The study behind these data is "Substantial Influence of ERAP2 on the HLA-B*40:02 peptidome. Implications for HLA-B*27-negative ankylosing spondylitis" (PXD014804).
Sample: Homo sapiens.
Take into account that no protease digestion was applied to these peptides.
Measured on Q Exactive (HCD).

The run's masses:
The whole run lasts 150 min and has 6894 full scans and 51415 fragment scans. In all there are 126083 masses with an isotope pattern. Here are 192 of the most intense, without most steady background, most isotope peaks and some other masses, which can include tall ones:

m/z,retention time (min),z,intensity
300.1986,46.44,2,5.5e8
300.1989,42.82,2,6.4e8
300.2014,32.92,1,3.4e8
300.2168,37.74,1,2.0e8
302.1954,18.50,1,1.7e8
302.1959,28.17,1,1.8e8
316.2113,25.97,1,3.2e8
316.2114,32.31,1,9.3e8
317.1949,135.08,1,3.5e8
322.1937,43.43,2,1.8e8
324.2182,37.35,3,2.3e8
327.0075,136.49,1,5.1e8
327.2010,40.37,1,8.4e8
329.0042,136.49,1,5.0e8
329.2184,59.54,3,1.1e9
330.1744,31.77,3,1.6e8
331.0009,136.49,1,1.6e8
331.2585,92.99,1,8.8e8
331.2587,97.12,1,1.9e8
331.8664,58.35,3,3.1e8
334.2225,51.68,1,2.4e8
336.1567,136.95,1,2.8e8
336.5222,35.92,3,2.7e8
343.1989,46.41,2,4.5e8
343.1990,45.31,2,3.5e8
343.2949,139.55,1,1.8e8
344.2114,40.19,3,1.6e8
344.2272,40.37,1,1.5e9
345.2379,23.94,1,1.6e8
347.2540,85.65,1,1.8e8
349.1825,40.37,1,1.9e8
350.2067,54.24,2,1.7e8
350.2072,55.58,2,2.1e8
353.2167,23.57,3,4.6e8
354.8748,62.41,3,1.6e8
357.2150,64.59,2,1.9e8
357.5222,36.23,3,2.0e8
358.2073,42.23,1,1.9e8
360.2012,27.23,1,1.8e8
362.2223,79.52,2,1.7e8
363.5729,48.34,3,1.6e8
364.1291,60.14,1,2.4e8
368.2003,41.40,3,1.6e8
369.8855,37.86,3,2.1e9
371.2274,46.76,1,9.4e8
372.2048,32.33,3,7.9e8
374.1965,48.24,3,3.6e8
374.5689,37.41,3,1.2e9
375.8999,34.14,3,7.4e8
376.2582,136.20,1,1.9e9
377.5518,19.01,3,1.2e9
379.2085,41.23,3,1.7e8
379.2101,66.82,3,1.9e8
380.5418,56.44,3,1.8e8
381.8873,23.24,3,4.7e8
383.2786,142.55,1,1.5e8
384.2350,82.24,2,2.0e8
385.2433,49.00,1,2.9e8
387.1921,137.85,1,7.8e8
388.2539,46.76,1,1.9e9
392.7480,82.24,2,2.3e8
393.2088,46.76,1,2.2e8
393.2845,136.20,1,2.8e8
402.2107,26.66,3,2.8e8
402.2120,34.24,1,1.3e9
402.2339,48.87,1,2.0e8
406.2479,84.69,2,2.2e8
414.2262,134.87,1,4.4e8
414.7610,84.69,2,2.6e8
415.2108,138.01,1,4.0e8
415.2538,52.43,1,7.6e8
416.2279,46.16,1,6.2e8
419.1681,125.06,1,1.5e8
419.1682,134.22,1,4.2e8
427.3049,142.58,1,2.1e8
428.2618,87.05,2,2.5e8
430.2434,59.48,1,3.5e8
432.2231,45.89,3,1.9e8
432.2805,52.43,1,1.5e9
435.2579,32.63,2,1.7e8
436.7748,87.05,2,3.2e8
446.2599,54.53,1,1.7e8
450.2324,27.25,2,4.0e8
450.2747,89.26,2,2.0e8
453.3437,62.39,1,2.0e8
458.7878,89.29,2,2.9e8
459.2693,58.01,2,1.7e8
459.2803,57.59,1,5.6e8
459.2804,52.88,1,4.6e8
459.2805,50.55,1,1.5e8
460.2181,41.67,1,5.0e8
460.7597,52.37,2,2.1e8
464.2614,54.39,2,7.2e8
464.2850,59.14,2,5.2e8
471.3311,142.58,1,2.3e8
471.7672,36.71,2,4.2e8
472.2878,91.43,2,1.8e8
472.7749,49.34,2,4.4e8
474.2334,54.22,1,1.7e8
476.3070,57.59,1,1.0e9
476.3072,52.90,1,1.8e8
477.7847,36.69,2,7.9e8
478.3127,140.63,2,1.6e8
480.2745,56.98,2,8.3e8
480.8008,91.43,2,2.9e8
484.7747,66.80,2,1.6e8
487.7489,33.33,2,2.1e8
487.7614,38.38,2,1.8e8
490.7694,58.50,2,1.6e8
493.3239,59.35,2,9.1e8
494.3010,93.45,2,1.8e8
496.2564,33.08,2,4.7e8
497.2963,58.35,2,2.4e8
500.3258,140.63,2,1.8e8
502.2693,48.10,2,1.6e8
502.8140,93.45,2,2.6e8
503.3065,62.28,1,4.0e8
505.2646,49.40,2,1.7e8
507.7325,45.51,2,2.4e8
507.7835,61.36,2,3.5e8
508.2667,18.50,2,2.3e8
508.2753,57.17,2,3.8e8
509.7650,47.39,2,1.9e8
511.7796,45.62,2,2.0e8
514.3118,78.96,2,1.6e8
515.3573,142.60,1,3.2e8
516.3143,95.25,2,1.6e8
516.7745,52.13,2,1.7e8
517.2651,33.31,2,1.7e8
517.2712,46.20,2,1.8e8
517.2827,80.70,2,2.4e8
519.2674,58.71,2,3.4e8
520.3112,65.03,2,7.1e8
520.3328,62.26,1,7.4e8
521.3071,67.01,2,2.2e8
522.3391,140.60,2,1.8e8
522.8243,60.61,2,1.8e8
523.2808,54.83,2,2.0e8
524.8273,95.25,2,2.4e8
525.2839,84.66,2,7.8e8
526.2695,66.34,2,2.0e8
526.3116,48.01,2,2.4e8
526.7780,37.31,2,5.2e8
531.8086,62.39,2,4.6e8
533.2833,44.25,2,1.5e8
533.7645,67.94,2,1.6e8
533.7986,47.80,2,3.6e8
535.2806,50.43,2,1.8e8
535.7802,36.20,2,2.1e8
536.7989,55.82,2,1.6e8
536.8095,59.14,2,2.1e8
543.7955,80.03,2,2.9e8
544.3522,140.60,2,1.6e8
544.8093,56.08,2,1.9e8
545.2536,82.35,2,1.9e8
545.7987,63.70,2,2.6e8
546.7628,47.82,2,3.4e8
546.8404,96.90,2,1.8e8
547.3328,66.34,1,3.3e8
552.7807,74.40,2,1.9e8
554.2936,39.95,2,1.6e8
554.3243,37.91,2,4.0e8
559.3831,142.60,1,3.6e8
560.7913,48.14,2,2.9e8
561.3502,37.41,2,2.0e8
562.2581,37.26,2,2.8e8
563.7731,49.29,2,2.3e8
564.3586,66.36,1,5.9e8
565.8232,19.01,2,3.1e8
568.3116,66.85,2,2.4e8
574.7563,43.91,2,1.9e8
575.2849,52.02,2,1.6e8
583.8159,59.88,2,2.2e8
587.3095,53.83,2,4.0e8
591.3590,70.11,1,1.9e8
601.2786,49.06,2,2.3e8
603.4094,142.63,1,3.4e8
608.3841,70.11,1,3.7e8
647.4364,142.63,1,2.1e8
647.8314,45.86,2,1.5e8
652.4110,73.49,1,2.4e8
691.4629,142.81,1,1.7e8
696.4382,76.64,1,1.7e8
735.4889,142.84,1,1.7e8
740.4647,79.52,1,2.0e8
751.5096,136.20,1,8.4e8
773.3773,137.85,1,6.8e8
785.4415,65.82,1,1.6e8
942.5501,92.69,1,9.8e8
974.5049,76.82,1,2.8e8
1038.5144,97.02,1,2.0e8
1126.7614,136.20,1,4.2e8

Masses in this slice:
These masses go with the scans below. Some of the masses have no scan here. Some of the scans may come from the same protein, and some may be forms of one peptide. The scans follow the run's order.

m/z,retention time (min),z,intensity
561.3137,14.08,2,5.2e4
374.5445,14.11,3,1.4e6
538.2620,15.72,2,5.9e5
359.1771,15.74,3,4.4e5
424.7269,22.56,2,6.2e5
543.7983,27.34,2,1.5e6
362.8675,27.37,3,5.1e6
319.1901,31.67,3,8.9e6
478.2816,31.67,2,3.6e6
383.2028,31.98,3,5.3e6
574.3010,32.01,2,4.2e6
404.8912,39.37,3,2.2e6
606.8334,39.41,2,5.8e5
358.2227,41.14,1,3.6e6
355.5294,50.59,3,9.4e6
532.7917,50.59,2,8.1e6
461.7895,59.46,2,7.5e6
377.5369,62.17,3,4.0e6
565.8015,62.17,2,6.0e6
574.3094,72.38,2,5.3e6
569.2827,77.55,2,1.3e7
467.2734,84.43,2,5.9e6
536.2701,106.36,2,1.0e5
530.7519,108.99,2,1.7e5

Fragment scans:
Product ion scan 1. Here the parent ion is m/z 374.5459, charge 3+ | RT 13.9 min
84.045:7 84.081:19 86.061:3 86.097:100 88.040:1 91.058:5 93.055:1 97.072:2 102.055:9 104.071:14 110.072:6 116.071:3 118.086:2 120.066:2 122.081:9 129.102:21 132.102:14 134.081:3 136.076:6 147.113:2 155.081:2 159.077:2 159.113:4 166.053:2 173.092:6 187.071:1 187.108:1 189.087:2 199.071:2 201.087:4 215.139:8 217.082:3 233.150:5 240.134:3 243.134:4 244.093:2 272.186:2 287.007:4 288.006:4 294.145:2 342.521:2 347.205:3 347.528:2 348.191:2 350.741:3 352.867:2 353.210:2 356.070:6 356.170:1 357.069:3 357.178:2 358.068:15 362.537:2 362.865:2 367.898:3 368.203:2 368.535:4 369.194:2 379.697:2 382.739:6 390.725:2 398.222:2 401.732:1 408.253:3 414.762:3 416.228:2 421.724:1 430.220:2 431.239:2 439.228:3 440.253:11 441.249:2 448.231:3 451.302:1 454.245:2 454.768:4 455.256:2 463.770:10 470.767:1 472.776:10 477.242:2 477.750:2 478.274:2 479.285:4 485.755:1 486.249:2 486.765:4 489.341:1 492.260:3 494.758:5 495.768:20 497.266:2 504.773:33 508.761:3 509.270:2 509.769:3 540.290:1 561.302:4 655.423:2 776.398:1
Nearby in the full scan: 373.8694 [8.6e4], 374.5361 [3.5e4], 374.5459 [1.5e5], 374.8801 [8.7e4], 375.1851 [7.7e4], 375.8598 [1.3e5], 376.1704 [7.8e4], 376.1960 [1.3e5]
Ranked matches:
1. IEDM(ox)KKKTL, probability 0.99
Source protein: Dedicator of cytokinesis protein 8 (DOCK8, Q8NF50)
What each peak is:
84.045	imm E-H2O
84.081	imm K-NH3
86.097	imm L/I
88.040	imm D
102.055	imm E
132.102	y1
215.139	a2
233.150	y2
243.134	b2
350.741	y6-CH4SO^2
382.739	y6^2
408.253	y7-CH4SO^2
440.253	y7^2
472.776	y8-CH4SO^2
486.765	b8-H2O^2
489.341	y4
495.768	b8^2
504.773	y8^2

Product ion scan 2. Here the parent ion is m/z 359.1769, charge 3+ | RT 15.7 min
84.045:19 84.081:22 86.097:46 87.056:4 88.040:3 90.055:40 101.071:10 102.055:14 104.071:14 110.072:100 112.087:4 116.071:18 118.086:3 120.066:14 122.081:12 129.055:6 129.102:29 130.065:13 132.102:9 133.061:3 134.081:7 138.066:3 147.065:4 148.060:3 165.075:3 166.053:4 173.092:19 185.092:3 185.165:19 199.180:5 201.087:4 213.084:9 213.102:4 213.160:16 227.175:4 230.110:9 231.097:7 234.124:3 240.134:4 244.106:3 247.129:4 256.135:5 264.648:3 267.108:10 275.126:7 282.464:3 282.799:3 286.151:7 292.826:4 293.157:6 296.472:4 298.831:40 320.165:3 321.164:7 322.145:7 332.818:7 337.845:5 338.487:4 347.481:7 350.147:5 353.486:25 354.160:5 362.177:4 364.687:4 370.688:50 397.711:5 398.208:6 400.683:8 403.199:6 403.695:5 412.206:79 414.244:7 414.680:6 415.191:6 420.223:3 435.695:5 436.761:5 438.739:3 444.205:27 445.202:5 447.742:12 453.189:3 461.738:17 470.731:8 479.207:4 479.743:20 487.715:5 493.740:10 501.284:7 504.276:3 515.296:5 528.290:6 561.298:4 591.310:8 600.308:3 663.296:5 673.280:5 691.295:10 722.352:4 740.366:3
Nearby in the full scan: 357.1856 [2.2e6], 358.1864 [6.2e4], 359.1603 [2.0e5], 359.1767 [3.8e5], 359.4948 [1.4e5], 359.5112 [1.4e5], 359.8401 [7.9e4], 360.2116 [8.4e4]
Ranked matches:
1. REKNPDM(ox)VA, probability 0.99
Source protein: Eukaryotic translation initiation factor 2 subunit 2 (EIF2S2, P20042)
What each peak is:
84.045	imm E-H2O
84.081	imm K-NH3
87.056	imm N
88.040	imm D
90.055	y1
102.055	imm E
112.087	imm R-NH3
256.135	b4-NH3^2
264.648	b4^2
286.151	b2
337.845	prec-CH4SO^3
362.177	b6-NH3^2
370.688	b6^2
414.244	b3
435.695	b7-NH3^2
444.205	b7^2
493.740	b8^2
528.290	b4
722.352	b6-H2O
740.366	b6

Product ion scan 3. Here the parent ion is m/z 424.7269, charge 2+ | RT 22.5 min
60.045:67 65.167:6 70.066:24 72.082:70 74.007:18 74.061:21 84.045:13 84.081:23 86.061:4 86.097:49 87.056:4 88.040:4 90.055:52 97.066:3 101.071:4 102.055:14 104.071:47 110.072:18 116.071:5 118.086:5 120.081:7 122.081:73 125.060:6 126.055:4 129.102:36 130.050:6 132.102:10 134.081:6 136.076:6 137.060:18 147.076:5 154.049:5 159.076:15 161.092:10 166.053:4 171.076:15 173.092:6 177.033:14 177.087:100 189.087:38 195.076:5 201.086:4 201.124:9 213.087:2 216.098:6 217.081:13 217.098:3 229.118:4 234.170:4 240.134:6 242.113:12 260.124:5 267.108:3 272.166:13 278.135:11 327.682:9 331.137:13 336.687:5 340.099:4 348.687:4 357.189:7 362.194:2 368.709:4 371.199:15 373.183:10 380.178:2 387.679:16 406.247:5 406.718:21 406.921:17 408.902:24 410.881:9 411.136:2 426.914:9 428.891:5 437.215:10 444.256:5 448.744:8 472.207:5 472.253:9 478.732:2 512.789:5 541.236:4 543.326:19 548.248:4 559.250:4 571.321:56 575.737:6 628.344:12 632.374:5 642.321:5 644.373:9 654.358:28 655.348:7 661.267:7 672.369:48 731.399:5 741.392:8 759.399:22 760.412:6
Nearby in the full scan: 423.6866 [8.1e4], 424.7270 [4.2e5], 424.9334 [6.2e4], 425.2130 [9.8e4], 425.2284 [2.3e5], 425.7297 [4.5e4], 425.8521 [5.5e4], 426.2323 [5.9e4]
Ranked matches:
1. SERVVTSA, probability 0.99
Source protein: Clathrin interactor 1 (CLINT1, Q14677)
What each peak is:
60.045	a1
72.082	imm V
74.061	imm T
84.045	imm E-H2O
90.055	y1
102.055	imm E
159.076	y2-H2O
177.087	y2
189.087	a2
201.124	internal VT
217.081	b2
260.124	y3-H2O
278.135	y3
327.682	b6-H2O^2
336.687	b6^2
371.199	b7-H2O^2
373.183	b3
444.256	a4
472.253	b4
543.326	a5
571.321	b5
632.374	y6
644.373	a6
654.358	b6-H2O
655.348	b6-NH3
672.369	b6
741.392	b7-H2O
759.399	b7

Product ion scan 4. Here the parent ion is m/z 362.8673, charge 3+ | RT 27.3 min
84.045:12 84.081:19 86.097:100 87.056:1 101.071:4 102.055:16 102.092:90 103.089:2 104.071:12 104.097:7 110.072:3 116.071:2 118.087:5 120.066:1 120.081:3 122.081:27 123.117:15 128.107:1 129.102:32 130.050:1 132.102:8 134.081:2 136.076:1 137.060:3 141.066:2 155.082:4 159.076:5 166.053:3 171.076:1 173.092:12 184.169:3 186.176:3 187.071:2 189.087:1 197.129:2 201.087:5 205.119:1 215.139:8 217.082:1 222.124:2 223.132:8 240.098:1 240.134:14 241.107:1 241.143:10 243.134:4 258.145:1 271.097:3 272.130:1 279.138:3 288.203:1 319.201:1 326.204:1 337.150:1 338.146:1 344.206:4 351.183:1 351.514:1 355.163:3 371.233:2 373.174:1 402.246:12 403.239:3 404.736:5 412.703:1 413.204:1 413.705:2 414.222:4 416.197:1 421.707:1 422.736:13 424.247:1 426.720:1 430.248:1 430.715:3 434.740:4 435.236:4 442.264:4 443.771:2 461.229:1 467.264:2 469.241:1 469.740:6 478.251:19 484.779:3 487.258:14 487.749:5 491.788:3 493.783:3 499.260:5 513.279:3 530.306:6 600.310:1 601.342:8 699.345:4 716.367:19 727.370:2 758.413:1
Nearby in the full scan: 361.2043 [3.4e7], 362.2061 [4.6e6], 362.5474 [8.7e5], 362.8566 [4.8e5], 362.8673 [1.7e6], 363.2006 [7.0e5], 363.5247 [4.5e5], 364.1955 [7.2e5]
Ranked matches:
1. LEKDAQNRL, probability 0.99
Source protein: Transcriptional regulator QRICH1 (QRICH1, Q2TAL8)
What each peak is:
84.045	imm E-H2O
84.081	imm K-NH3
86.097	imm L/I
87.056	imm N
101.071	imm Q
102.055	imm E
132.102	y1
215.139	a2
243.134	b2
288.203	y2
355.163	internal EKD-H2O
371.233	b3
373.174	internal EKD
402.246	y3
414.222	y7-NH3^2
422.736	y7^2
469.740	b8-NH3^2
478.251	b8^2
487.258	y8^2
513.279	y4-NH3
530.306	y4
601.342	y5
699.345	y6-NH3
716.367	y6

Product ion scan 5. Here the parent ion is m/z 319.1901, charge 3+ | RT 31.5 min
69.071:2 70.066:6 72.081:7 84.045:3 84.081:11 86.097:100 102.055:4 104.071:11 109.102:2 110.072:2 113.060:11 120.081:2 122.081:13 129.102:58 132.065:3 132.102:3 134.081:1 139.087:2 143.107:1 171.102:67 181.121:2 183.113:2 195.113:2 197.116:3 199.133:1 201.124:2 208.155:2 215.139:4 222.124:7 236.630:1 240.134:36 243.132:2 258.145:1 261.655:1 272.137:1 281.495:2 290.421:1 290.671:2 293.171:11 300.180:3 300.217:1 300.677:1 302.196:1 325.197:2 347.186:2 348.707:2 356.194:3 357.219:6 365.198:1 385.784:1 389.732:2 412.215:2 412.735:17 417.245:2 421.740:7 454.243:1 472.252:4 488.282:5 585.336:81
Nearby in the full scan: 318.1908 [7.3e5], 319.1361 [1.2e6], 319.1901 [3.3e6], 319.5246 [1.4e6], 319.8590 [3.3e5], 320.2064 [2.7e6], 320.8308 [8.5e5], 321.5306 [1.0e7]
Ranked matches:
1. LEKPAREL, probability 0.99
Source protein: RNA polymerase II subunit A C-terminal domain phosphatase (CTDP1, Q9Y5B0)
What each peak is:
70.066	imm P
84.045	imm E-H2O
84.081	imm K-NH3
86.097	imm L/I
102.055	imm E
132.102	y1
215.139	a2
240.134	internal EK-H2O
243.132	b2
258.145	internal EK
281.495	y7^3
293.171	y5^2
325.197	internal PAR
348.707	y6-NH3^2
357.219	y6^2
412.735	b7^2
417.245	y3
421.740	y7^2
454.243	internal PARE
488.282	y4
585.336	y5

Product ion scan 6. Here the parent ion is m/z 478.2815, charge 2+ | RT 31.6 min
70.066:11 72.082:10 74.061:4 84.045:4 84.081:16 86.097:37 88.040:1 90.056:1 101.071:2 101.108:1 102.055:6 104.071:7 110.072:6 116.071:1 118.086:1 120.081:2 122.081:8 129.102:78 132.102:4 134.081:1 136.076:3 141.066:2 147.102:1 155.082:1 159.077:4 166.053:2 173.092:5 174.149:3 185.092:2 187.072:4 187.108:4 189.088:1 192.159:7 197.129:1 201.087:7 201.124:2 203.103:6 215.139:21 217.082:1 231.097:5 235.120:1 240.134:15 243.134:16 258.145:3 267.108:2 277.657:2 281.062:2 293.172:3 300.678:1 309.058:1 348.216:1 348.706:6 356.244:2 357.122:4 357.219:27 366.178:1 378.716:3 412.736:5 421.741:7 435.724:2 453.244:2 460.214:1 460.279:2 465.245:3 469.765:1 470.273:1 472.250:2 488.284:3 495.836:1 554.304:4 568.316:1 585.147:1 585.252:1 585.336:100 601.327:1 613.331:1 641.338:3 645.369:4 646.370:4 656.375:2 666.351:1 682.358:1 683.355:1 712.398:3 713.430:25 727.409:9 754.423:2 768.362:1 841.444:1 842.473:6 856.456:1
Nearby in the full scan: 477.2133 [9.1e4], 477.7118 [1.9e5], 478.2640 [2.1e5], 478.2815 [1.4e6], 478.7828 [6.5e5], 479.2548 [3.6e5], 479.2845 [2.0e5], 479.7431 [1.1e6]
Same neutral mass as scan 5, at another charge and at about the same time. The peaks in common include scan 5's b2, b7^2, y1, y4, y5, y5^2, y6^2 and y7^2.
Ranked matches:
1. LEKPAREL, probability 0.99
Source protein: RNA polymerase II subunit A C-terminal domain phosphatase (CTDP1, Q9Y5B0)
What each peak is:
70.066	imm P
84.045	imm E-H2O
84.081	imm K-NH3
86.097	imm L/I
101.108	imm K
102.055	imm E
132.102	y1
215.139	a2
240.134	internal EK-H2O
243.134	b2
258.145	internal EK
293.172	y5^2
348.216	b6^2
348.706	y6-NH3^2
357.219	y6^2
412.736	b7^2
421.741	y7^2
469.765	prec-NH3^2
470.273	y4-H2O
488.284	y4
585.336	y5
713.430	y6
842.473	y7

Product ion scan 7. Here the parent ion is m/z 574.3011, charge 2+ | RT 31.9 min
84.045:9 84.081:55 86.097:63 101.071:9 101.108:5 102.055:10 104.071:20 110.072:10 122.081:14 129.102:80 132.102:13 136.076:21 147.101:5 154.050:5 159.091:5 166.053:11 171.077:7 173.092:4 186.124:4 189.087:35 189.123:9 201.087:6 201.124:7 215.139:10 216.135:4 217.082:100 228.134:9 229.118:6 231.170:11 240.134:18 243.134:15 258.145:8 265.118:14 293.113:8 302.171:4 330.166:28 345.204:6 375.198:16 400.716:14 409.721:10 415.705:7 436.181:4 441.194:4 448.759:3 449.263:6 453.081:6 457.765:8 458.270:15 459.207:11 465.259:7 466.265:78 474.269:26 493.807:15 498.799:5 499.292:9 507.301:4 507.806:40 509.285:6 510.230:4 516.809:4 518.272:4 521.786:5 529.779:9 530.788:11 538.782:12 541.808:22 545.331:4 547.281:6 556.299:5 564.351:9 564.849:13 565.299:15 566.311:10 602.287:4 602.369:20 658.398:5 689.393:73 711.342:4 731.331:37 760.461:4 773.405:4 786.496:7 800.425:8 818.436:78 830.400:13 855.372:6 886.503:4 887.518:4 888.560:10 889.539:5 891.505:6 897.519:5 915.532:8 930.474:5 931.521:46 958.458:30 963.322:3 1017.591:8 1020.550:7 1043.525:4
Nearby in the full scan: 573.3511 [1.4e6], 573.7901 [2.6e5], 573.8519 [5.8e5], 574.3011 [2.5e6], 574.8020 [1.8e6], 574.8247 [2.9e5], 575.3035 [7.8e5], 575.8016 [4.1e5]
Ranked matches:
1. SEIESKVREA, probability 0.99
Source protein: Clathrin interactor 1 (CLINT1, Q14677)
What each peak is:
84.045	imm E-H2O
84.081	imm K-NH3
86.097	imm L/I
101.108	imm K
102.055	imm E
189.087	a2
201.087	y2-H2O
215.139	internal EI-CO
216.135	internal SK
217.082	b2
243.134	internal EI
302.171	a3
330.166	b3
345.204	y6^2
375.198	y3
400.716	y7-H2O^2
409.721	y7^2
441.194	b4-H2O
459.207	b4
465.259	b8^2
466.265	y8^2
474.269	y4
521.786	y9-H2O^2
529.779	b9^2
530.788	y9^2
565.299	prec-H2O^2
602.369	y5
689.393	y6
773.405	b7
800.425	y7-H2O
818.436	y7
931.521	y8
1043.525	y9-NH3

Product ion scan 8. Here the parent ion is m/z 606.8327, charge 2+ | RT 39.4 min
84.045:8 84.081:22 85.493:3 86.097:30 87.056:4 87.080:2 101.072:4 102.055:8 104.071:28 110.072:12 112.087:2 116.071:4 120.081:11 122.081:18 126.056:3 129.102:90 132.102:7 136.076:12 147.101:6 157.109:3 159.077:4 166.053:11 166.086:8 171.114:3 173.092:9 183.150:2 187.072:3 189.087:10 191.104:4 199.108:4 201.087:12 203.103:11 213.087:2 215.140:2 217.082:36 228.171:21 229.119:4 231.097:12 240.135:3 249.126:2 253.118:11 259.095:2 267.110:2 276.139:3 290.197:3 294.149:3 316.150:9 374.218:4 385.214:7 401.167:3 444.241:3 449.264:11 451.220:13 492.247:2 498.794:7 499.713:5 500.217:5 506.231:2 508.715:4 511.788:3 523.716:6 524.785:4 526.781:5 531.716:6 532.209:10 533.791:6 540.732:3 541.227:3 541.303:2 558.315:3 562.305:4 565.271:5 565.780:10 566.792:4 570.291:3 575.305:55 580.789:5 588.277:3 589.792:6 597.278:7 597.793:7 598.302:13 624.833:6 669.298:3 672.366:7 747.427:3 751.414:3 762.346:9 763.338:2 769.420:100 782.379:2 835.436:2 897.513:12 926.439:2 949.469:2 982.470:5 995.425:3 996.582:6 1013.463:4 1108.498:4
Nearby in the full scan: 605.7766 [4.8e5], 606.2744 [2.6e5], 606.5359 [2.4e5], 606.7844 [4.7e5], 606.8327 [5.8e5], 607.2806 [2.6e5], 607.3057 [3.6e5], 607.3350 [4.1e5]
Ranked matches:
1. SEVKPPRDITA, probability 0.99
Source protein: Lysine-specific histone demethylase 1A (KDM1A, O60341)
What each peak is:
84.045	imm E-H2O
84.081	imm K-NH3
86.097	imm L/I
102.055	imm E
112.087	imm R-NH3
173.092	y2-H2O
189.087	a2
191.104	y2
217.082	b2
316.150	b3
385.214	y7^2
444.241	b4
449.264	y8^2
498.794	y9^2
511.788	b9^2
541.303	b5
562.305	b10^2
575.305	y5
672.366	y6
751.414	y7-H2O
769.420	y7
897.513	y8
996.582	y9
Likely co-fragmented peptide: TEM(ox)KQGAPTSF (2+), giving y1 166.086, b2 231.097, y2 253.118, y4 451.220, b4 506.231, b7 762.346, y8 835.436, y9 982.470

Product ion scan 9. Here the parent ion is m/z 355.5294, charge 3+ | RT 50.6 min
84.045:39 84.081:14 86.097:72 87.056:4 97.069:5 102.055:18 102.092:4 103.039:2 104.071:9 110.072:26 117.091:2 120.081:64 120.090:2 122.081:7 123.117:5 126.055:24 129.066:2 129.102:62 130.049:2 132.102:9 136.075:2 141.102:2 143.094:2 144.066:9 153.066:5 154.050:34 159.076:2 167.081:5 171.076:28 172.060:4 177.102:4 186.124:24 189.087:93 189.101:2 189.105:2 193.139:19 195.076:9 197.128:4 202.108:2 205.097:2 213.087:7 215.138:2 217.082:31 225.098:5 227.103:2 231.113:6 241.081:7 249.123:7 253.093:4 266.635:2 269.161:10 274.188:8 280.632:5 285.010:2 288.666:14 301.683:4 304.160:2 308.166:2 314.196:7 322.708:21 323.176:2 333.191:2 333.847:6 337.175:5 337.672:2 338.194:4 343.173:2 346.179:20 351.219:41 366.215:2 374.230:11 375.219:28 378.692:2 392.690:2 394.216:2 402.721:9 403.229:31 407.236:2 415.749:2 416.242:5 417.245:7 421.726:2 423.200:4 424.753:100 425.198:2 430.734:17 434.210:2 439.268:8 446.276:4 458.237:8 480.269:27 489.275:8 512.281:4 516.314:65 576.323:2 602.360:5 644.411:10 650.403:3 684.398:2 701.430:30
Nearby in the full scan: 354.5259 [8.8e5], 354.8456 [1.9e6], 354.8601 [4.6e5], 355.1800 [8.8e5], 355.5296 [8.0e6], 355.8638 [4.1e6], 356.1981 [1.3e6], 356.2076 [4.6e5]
Ranked matches:
1. SEFGKLERV, probability 0.99
Source protein: Heterogeneous nuclear ribonucleoprotein R (HNRNPR, O43390)
What each peak is:
84.045	imm E-H2O
84.081	imm K-NH3
86.097	imm L/I
102.055	imm E
120.081	imm F
177.102	internal FG-CO
186.124	internal GK
189.087	a2
205.097	internal FG
217.082	b2
274.188	y2
314.196	y5-NH3^2
322.708	y5^2
333.191	internal FGK
351.219	y6^2
403.229	y3
415.749	y7-H2O^2
416.242	y7-NH3^2
424.753	y7^2
446.276	internal FGKL
480.269	y8-H2O^2
489.275	y8^2
516.314	y4
644.411	y5
684.398	y6-NH3
701.430	y6

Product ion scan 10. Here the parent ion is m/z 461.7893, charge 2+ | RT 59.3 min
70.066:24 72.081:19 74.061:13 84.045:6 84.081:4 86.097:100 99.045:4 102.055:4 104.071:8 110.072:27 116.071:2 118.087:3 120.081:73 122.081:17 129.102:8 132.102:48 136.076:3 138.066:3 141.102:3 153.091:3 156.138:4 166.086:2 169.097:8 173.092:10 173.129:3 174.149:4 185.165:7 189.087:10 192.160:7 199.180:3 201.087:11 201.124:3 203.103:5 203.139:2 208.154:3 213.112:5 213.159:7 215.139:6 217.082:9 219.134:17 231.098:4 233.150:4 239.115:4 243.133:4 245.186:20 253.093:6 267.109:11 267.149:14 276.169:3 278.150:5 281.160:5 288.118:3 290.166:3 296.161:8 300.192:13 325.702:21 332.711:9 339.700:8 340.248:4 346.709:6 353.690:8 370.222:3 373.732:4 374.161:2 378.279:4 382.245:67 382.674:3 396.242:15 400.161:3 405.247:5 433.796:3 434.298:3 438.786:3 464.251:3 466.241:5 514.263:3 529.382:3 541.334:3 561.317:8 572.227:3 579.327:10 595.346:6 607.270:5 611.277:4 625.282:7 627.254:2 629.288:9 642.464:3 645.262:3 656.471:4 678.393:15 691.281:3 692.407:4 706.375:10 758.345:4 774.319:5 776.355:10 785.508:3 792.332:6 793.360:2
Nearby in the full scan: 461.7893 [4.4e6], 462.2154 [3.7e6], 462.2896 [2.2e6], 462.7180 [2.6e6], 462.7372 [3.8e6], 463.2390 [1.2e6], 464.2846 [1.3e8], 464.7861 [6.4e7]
Ranked matches:
1. HEAKLVLL, probability 0.99
Source protein: Solute carrier family 12 member 6 (SLC12A6, Q9UHW9)
What each peak is:
72.081	imm V
84.045	imm E-H2O
84.081	imm K-NH3
86.097	imm L/I
102.055	imm E
110.072	imm H
132.102	y1
239.115	a2
245.186	y2
267.109	b2
281.160	b5-H2O^2
290.166	b5^2
339.700	b6^2
396.242	b7^2
466.241	b4
561.317	b5-H2O
579.327	b5
656.471	y6
678.393	b6
785.508	y7

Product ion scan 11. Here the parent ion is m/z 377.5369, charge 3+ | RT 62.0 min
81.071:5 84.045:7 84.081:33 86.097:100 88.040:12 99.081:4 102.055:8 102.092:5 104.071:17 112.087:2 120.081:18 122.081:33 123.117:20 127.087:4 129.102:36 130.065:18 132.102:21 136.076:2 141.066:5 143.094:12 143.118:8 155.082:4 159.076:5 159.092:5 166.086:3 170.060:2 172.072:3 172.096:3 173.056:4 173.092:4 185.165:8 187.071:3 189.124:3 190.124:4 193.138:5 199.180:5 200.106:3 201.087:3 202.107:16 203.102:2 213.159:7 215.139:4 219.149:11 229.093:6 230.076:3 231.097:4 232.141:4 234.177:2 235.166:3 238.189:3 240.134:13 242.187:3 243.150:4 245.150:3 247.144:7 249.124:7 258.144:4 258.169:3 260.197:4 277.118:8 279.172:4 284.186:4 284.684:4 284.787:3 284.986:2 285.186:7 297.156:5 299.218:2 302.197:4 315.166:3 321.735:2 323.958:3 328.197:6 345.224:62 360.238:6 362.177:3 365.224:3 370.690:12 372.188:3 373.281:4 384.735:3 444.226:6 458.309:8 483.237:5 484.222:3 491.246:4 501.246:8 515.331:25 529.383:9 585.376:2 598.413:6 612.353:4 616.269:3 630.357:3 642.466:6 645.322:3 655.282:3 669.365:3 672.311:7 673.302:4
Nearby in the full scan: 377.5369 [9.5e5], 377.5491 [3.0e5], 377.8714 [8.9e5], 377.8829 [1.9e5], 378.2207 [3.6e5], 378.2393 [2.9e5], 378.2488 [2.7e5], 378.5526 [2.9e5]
Ranked matches:
1. KEWGDGIRGL, probability 0.99
Source protein: Solute carrier family 12 member 6 (SLC12A6, Q9UHW9) (or a close relative)
What each peak is:
84.045	imm E-H2O
84.081	imm K-NH3
86.097	imm L/I
88.040	imm D
102.055	imm E
112.087	imm R-NH3
132.102	y1
159.092	imm W
189.124	y2
230.076	internal GDG
240.134	b2-H2O
258.144	b2
258.169	y5^2
328.197	y3-NH3
345.224	y3
444.226	b3
458.309	y4
483.237	b4-H2O
484.222	b4-NH3
491.246	b9-H2O^2
501.246	b4
515.331	y5
612.353	y6-H2O
616.269	b5
630.357	y6
655.282	b6-H2O
669.365	y7-H2O

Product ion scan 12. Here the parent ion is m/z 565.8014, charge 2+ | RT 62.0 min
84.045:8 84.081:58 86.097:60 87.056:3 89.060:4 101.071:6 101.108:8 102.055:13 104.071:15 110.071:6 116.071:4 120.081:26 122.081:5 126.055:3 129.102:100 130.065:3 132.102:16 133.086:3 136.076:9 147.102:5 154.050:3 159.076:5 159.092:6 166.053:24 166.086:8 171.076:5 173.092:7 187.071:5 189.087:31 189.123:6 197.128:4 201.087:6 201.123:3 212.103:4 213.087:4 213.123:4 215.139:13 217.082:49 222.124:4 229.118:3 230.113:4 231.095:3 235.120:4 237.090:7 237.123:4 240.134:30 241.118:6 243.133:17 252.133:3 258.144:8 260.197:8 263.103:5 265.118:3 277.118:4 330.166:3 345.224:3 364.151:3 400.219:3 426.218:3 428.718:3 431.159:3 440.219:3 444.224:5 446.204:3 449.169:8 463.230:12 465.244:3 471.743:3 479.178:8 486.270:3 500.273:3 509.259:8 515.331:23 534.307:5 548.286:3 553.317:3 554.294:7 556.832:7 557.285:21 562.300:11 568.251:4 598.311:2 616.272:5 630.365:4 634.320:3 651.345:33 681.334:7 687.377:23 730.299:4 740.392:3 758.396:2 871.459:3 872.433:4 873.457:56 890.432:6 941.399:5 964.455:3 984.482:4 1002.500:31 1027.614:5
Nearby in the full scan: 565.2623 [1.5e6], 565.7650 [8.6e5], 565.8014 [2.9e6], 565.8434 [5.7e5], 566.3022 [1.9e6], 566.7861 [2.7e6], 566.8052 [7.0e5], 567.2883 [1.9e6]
The same neutral mass as scan 11, in a different charge state and at about the same time. Shared peaks include that scan's b2, b3, b5, y1, y2, y3 and y5.
Ranked matches:
1. KEWGDGIRGL, probability 0.99
Source protein: Solute carrier family 12 member 6 (SLC12A6, Q9UHW9) (or a close relative)
What each peak is:
84.045	imm E-H2O
84.081	imm K-NH3
86.097	imm L/I
101.108	a1
102.055	imm E
132.102	y1
159.092	imm W
189.123	y2
240.134	b2-H2O
241.118	b2-NH3
258.144	b2
345.224	y3
428.718	y8-NH3^2
444.224	b3
463.230	b8-NH3^2
471.743	b8^2
515.331	y5
557.285	prec-NH3^2
616.272	b5
687.377	y7
873.457	y8
984.482	y9-H2O
1002.500	y9
Likely co-fragmented peptide: GEPHFLPDAM(ox) (2+), giving y1 166.053, b2 187.071, y2 237.090, y4 449.169, b5 568.251, b6 681.334, b9 964.455

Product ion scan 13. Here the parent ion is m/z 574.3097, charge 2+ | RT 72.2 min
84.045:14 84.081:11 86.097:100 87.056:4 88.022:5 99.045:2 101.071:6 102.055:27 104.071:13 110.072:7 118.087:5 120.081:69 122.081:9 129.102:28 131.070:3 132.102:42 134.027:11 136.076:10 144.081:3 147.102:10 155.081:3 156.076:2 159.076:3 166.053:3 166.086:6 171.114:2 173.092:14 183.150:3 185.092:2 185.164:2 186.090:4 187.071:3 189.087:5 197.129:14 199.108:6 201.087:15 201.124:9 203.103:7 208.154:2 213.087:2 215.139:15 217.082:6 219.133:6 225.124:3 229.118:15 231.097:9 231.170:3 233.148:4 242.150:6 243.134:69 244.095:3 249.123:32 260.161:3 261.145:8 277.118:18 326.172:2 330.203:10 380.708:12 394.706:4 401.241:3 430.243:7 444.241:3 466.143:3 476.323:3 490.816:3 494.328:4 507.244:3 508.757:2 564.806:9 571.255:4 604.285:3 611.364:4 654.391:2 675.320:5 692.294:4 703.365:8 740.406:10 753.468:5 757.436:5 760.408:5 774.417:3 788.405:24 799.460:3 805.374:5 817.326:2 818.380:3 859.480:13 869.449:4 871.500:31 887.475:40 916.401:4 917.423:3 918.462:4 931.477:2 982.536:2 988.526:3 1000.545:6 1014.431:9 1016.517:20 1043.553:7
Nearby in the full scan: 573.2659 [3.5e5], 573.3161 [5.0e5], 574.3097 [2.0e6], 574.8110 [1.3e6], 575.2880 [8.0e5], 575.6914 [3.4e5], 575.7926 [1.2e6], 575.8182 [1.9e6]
Ranked matches:
1. FENGRALVEL, probability 0.95
Source protein: GEM-interacting protein (GMIP, Q9P107)
What each peak is:
84.045	imm E-H2O
86.097	imm L/I
87.056	imm N
102.055	imm E
120.081	imm F
132.102	y1
201.124	internal VE-CO
229.118	internal VE
243.134	y2-H2O
244.095	internal EN
249.123	a2
261.145	y2
277.118	b2
394.706	b7^2
444.241	b8^2
508.757	b9^2
604.285	b5
675.320	b6
760.408	a7
788.405	b7
859.480	a8
871.500	y8
887.475	b8
982.536	y9-H2O
988.526	a9
1000.545	y9
1016.517	b9

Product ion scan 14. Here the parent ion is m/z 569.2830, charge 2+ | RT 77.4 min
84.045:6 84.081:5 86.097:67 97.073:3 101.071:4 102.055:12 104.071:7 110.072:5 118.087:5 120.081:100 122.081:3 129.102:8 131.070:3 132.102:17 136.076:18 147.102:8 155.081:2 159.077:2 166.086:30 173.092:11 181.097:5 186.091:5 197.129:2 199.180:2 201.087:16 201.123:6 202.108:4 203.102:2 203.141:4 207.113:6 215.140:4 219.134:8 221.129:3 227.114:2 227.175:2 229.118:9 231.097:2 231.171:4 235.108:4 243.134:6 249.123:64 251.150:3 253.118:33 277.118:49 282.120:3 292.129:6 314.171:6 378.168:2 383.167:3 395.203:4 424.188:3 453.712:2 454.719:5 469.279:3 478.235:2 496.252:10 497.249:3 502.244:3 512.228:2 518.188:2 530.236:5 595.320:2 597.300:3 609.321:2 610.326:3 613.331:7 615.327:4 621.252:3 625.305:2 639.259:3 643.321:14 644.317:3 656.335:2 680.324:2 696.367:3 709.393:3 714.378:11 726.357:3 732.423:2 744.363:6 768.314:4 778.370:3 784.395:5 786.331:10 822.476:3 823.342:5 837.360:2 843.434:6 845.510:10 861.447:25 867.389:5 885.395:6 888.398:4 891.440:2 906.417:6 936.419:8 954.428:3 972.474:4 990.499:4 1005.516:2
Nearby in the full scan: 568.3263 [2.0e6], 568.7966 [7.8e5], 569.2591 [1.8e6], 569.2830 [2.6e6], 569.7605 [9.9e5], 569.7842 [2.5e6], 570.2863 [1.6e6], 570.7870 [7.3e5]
Ranked matches:
1. FEFTGSHLTV, probability 0.99
Source protein: Lysine-specific histone demethylase 1A (KDM1A, O60341)
What each peak is:
84.045	imm E-H2O
86.097	imm L/I
102.055	imm E
110.072	imm H
118.087	y1
120.081	imm F
159.077	internal TG
197.129	internal LT-H2O
201.123	y2-H2O
215.140	internal LT
219.134	y2
249.123	a2
251.150	internal HL
277.118	b2
282.120	internal GSH
378.168	internal EFT
383.167	internal TGSH
395.203	internal GSHL
424.188	b3
469.279	y4
595.320	y6-H2O
613.331	y6
696.367	y7-H2O
714.378	y7
843.434	y8-H2O
861.447	y8
972.474	y9-H2O

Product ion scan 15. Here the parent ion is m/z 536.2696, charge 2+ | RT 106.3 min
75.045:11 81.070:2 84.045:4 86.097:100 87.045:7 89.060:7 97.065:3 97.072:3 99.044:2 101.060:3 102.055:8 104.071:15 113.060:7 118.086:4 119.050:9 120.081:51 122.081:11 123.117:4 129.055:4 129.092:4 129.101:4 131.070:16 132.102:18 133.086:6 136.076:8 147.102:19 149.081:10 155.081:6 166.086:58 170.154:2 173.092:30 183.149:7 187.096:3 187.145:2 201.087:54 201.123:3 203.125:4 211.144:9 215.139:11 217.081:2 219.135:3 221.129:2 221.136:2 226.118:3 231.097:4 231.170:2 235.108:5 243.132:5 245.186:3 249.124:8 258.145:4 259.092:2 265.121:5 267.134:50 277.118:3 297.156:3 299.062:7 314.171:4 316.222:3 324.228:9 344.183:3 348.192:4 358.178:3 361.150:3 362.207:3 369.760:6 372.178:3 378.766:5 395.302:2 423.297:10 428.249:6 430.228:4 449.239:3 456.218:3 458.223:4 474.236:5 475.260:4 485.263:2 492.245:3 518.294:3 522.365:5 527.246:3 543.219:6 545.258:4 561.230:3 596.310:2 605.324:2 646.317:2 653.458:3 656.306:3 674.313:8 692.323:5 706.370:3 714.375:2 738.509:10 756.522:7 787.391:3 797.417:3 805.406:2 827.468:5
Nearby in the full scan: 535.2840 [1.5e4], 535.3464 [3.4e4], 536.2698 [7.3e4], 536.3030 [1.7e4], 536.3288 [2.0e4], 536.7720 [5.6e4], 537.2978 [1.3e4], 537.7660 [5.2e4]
Ranked matches:
1. AESGLSFITF, probability 0.95
Source protein: CKLF-like MARVEL transmembrane domain-containing protein 3 (CMTM3, Q96MX0)
What each peak is:
84.045	imm E-H2O
86.097	imm L/I
102.055	imm E
120.081	imm F
166.086	y1
173.092	a2
187.145	internal IT-CO
201.087	b2
201.123	internal LS
215.139	internal IT
217.081	internal ES
235.108	internal SF
249.124	y2-H2O
258.145	internal SGL
267.134	y2
348.192	internal LSF
362.207	y3-H2O
430.228	a5
449.239	internal SFIT
458.223	b5
527.246	b6-H2O
545.258	b6
596.310	y5-H2O
674.313	b7-H2O
692.323	b7
787.391	b8-H2O
805.406	b8

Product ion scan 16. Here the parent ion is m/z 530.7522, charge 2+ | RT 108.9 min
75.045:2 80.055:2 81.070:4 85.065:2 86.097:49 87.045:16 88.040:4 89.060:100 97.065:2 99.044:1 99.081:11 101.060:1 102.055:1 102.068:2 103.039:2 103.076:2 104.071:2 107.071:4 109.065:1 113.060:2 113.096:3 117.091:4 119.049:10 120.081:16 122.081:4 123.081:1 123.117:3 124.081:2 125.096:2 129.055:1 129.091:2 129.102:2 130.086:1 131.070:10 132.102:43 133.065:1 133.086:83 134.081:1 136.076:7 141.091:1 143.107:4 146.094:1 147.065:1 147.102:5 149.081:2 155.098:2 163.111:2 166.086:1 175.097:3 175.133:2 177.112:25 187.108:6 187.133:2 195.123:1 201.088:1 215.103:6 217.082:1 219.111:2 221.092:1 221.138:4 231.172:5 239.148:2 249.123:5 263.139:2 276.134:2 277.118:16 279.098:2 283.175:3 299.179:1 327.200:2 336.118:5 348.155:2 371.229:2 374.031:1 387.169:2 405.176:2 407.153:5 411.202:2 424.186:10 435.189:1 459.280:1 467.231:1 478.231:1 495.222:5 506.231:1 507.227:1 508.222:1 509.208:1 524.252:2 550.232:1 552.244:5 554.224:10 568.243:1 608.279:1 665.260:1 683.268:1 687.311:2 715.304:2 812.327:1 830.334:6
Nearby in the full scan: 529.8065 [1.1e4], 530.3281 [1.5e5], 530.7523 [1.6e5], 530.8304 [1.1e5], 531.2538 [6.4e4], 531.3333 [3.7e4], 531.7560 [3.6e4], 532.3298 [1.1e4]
Ranked matches:
1. FEFAGYDVL, probability 0.99
Source protein: Arginine--tRNA ligase, cytoplasmic (RARS1, P54136)
What each peak is:
86.097	imm L/I
88.040	imm D
102.055	imm E
120.081	imm F
132.102	y1
136.076	imm Y
231.172	y2
249.123	a2
276.134	internal FAG
277.118	b2
336.118	internal GYD
348.155	internal EFA
405.176	internal EFAG
407.153	internal AGYD
424.186	b3
435.189	internal GYDV
467.231	a4
495.222	b4
524.252	a5
552.244	b5
687.311	a6
715.304	b6
812.327	b7-H2O
830.334	b7

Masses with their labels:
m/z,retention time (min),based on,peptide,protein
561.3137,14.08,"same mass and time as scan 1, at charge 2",IEDM(ox)KKKTL,DOCK8
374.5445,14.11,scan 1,IEDM(ox)KKKTL,DOCK8
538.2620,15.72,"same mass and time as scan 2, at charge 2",REKNPDM(ox)VA,EIF2S2
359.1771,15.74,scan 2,REKNPDM(ox)VA,EIF2S2
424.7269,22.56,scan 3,SERVVTSA,CLINT1
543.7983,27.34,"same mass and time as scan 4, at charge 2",LEKDAQNRL,QRICH1
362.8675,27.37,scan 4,LEKDAQNRL,QRICH1
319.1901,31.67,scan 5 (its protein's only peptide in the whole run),LEKPAREL,CTDP1 (rests on one peptide)
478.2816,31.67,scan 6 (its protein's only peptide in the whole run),LEKPAREL,CTDP1 (rests on one peptide)
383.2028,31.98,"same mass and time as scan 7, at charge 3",SEIESKVREA,CLINT1
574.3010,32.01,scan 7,SEIESKVREA,CLINT1
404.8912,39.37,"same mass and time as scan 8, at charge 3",SEVKPPRDITA,KDM1A
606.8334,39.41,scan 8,SEVKPPRDITA,KDM1A
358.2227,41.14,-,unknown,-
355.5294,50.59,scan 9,SEFGKLERV,HNRNPR
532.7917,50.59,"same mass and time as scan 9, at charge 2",SEFGKLERV,HNRNPR
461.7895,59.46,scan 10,HEAKLVLL,SLC12A6
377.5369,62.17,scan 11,KEWGDGIRGL,SLC12A6 (or a close relative)
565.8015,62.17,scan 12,KEWGDGIRGL,SLC12A6 (or a close relative)
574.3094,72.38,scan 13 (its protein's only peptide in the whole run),FENGRALVEL,GMIP (rests on one peptide)
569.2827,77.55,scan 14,FEFTGSHLTV,KDM1A
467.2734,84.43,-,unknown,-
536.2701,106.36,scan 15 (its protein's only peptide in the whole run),AESGLSFITF,CMTM3 (rests on one peptide)
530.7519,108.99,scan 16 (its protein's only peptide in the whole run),FEFAGYDVL,RARS1 (rests on one peptide)

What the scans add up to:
- Scans 3 and 7: 2 peptides of Clathrin interactor 1 (CLINT1, Q14677). These scans cover residues 22-31 and 94-101 of its 625 residues.
- Scans 8 and 14: 2 peptides of Lysine-specific histone demethylase 1A (KDM1A, O60341). These scans cover residues 466-476 and 558-567 of its 852 residues.
- Scans 10, 11 and 12: 2 peptides of Solute carrier family 12 member 6 (SLC12A6, Q9UHW9). These scans cover residues 724-733 and 1099-1106 of its 1150 residues. 1 of the peptides could also come from a close relative.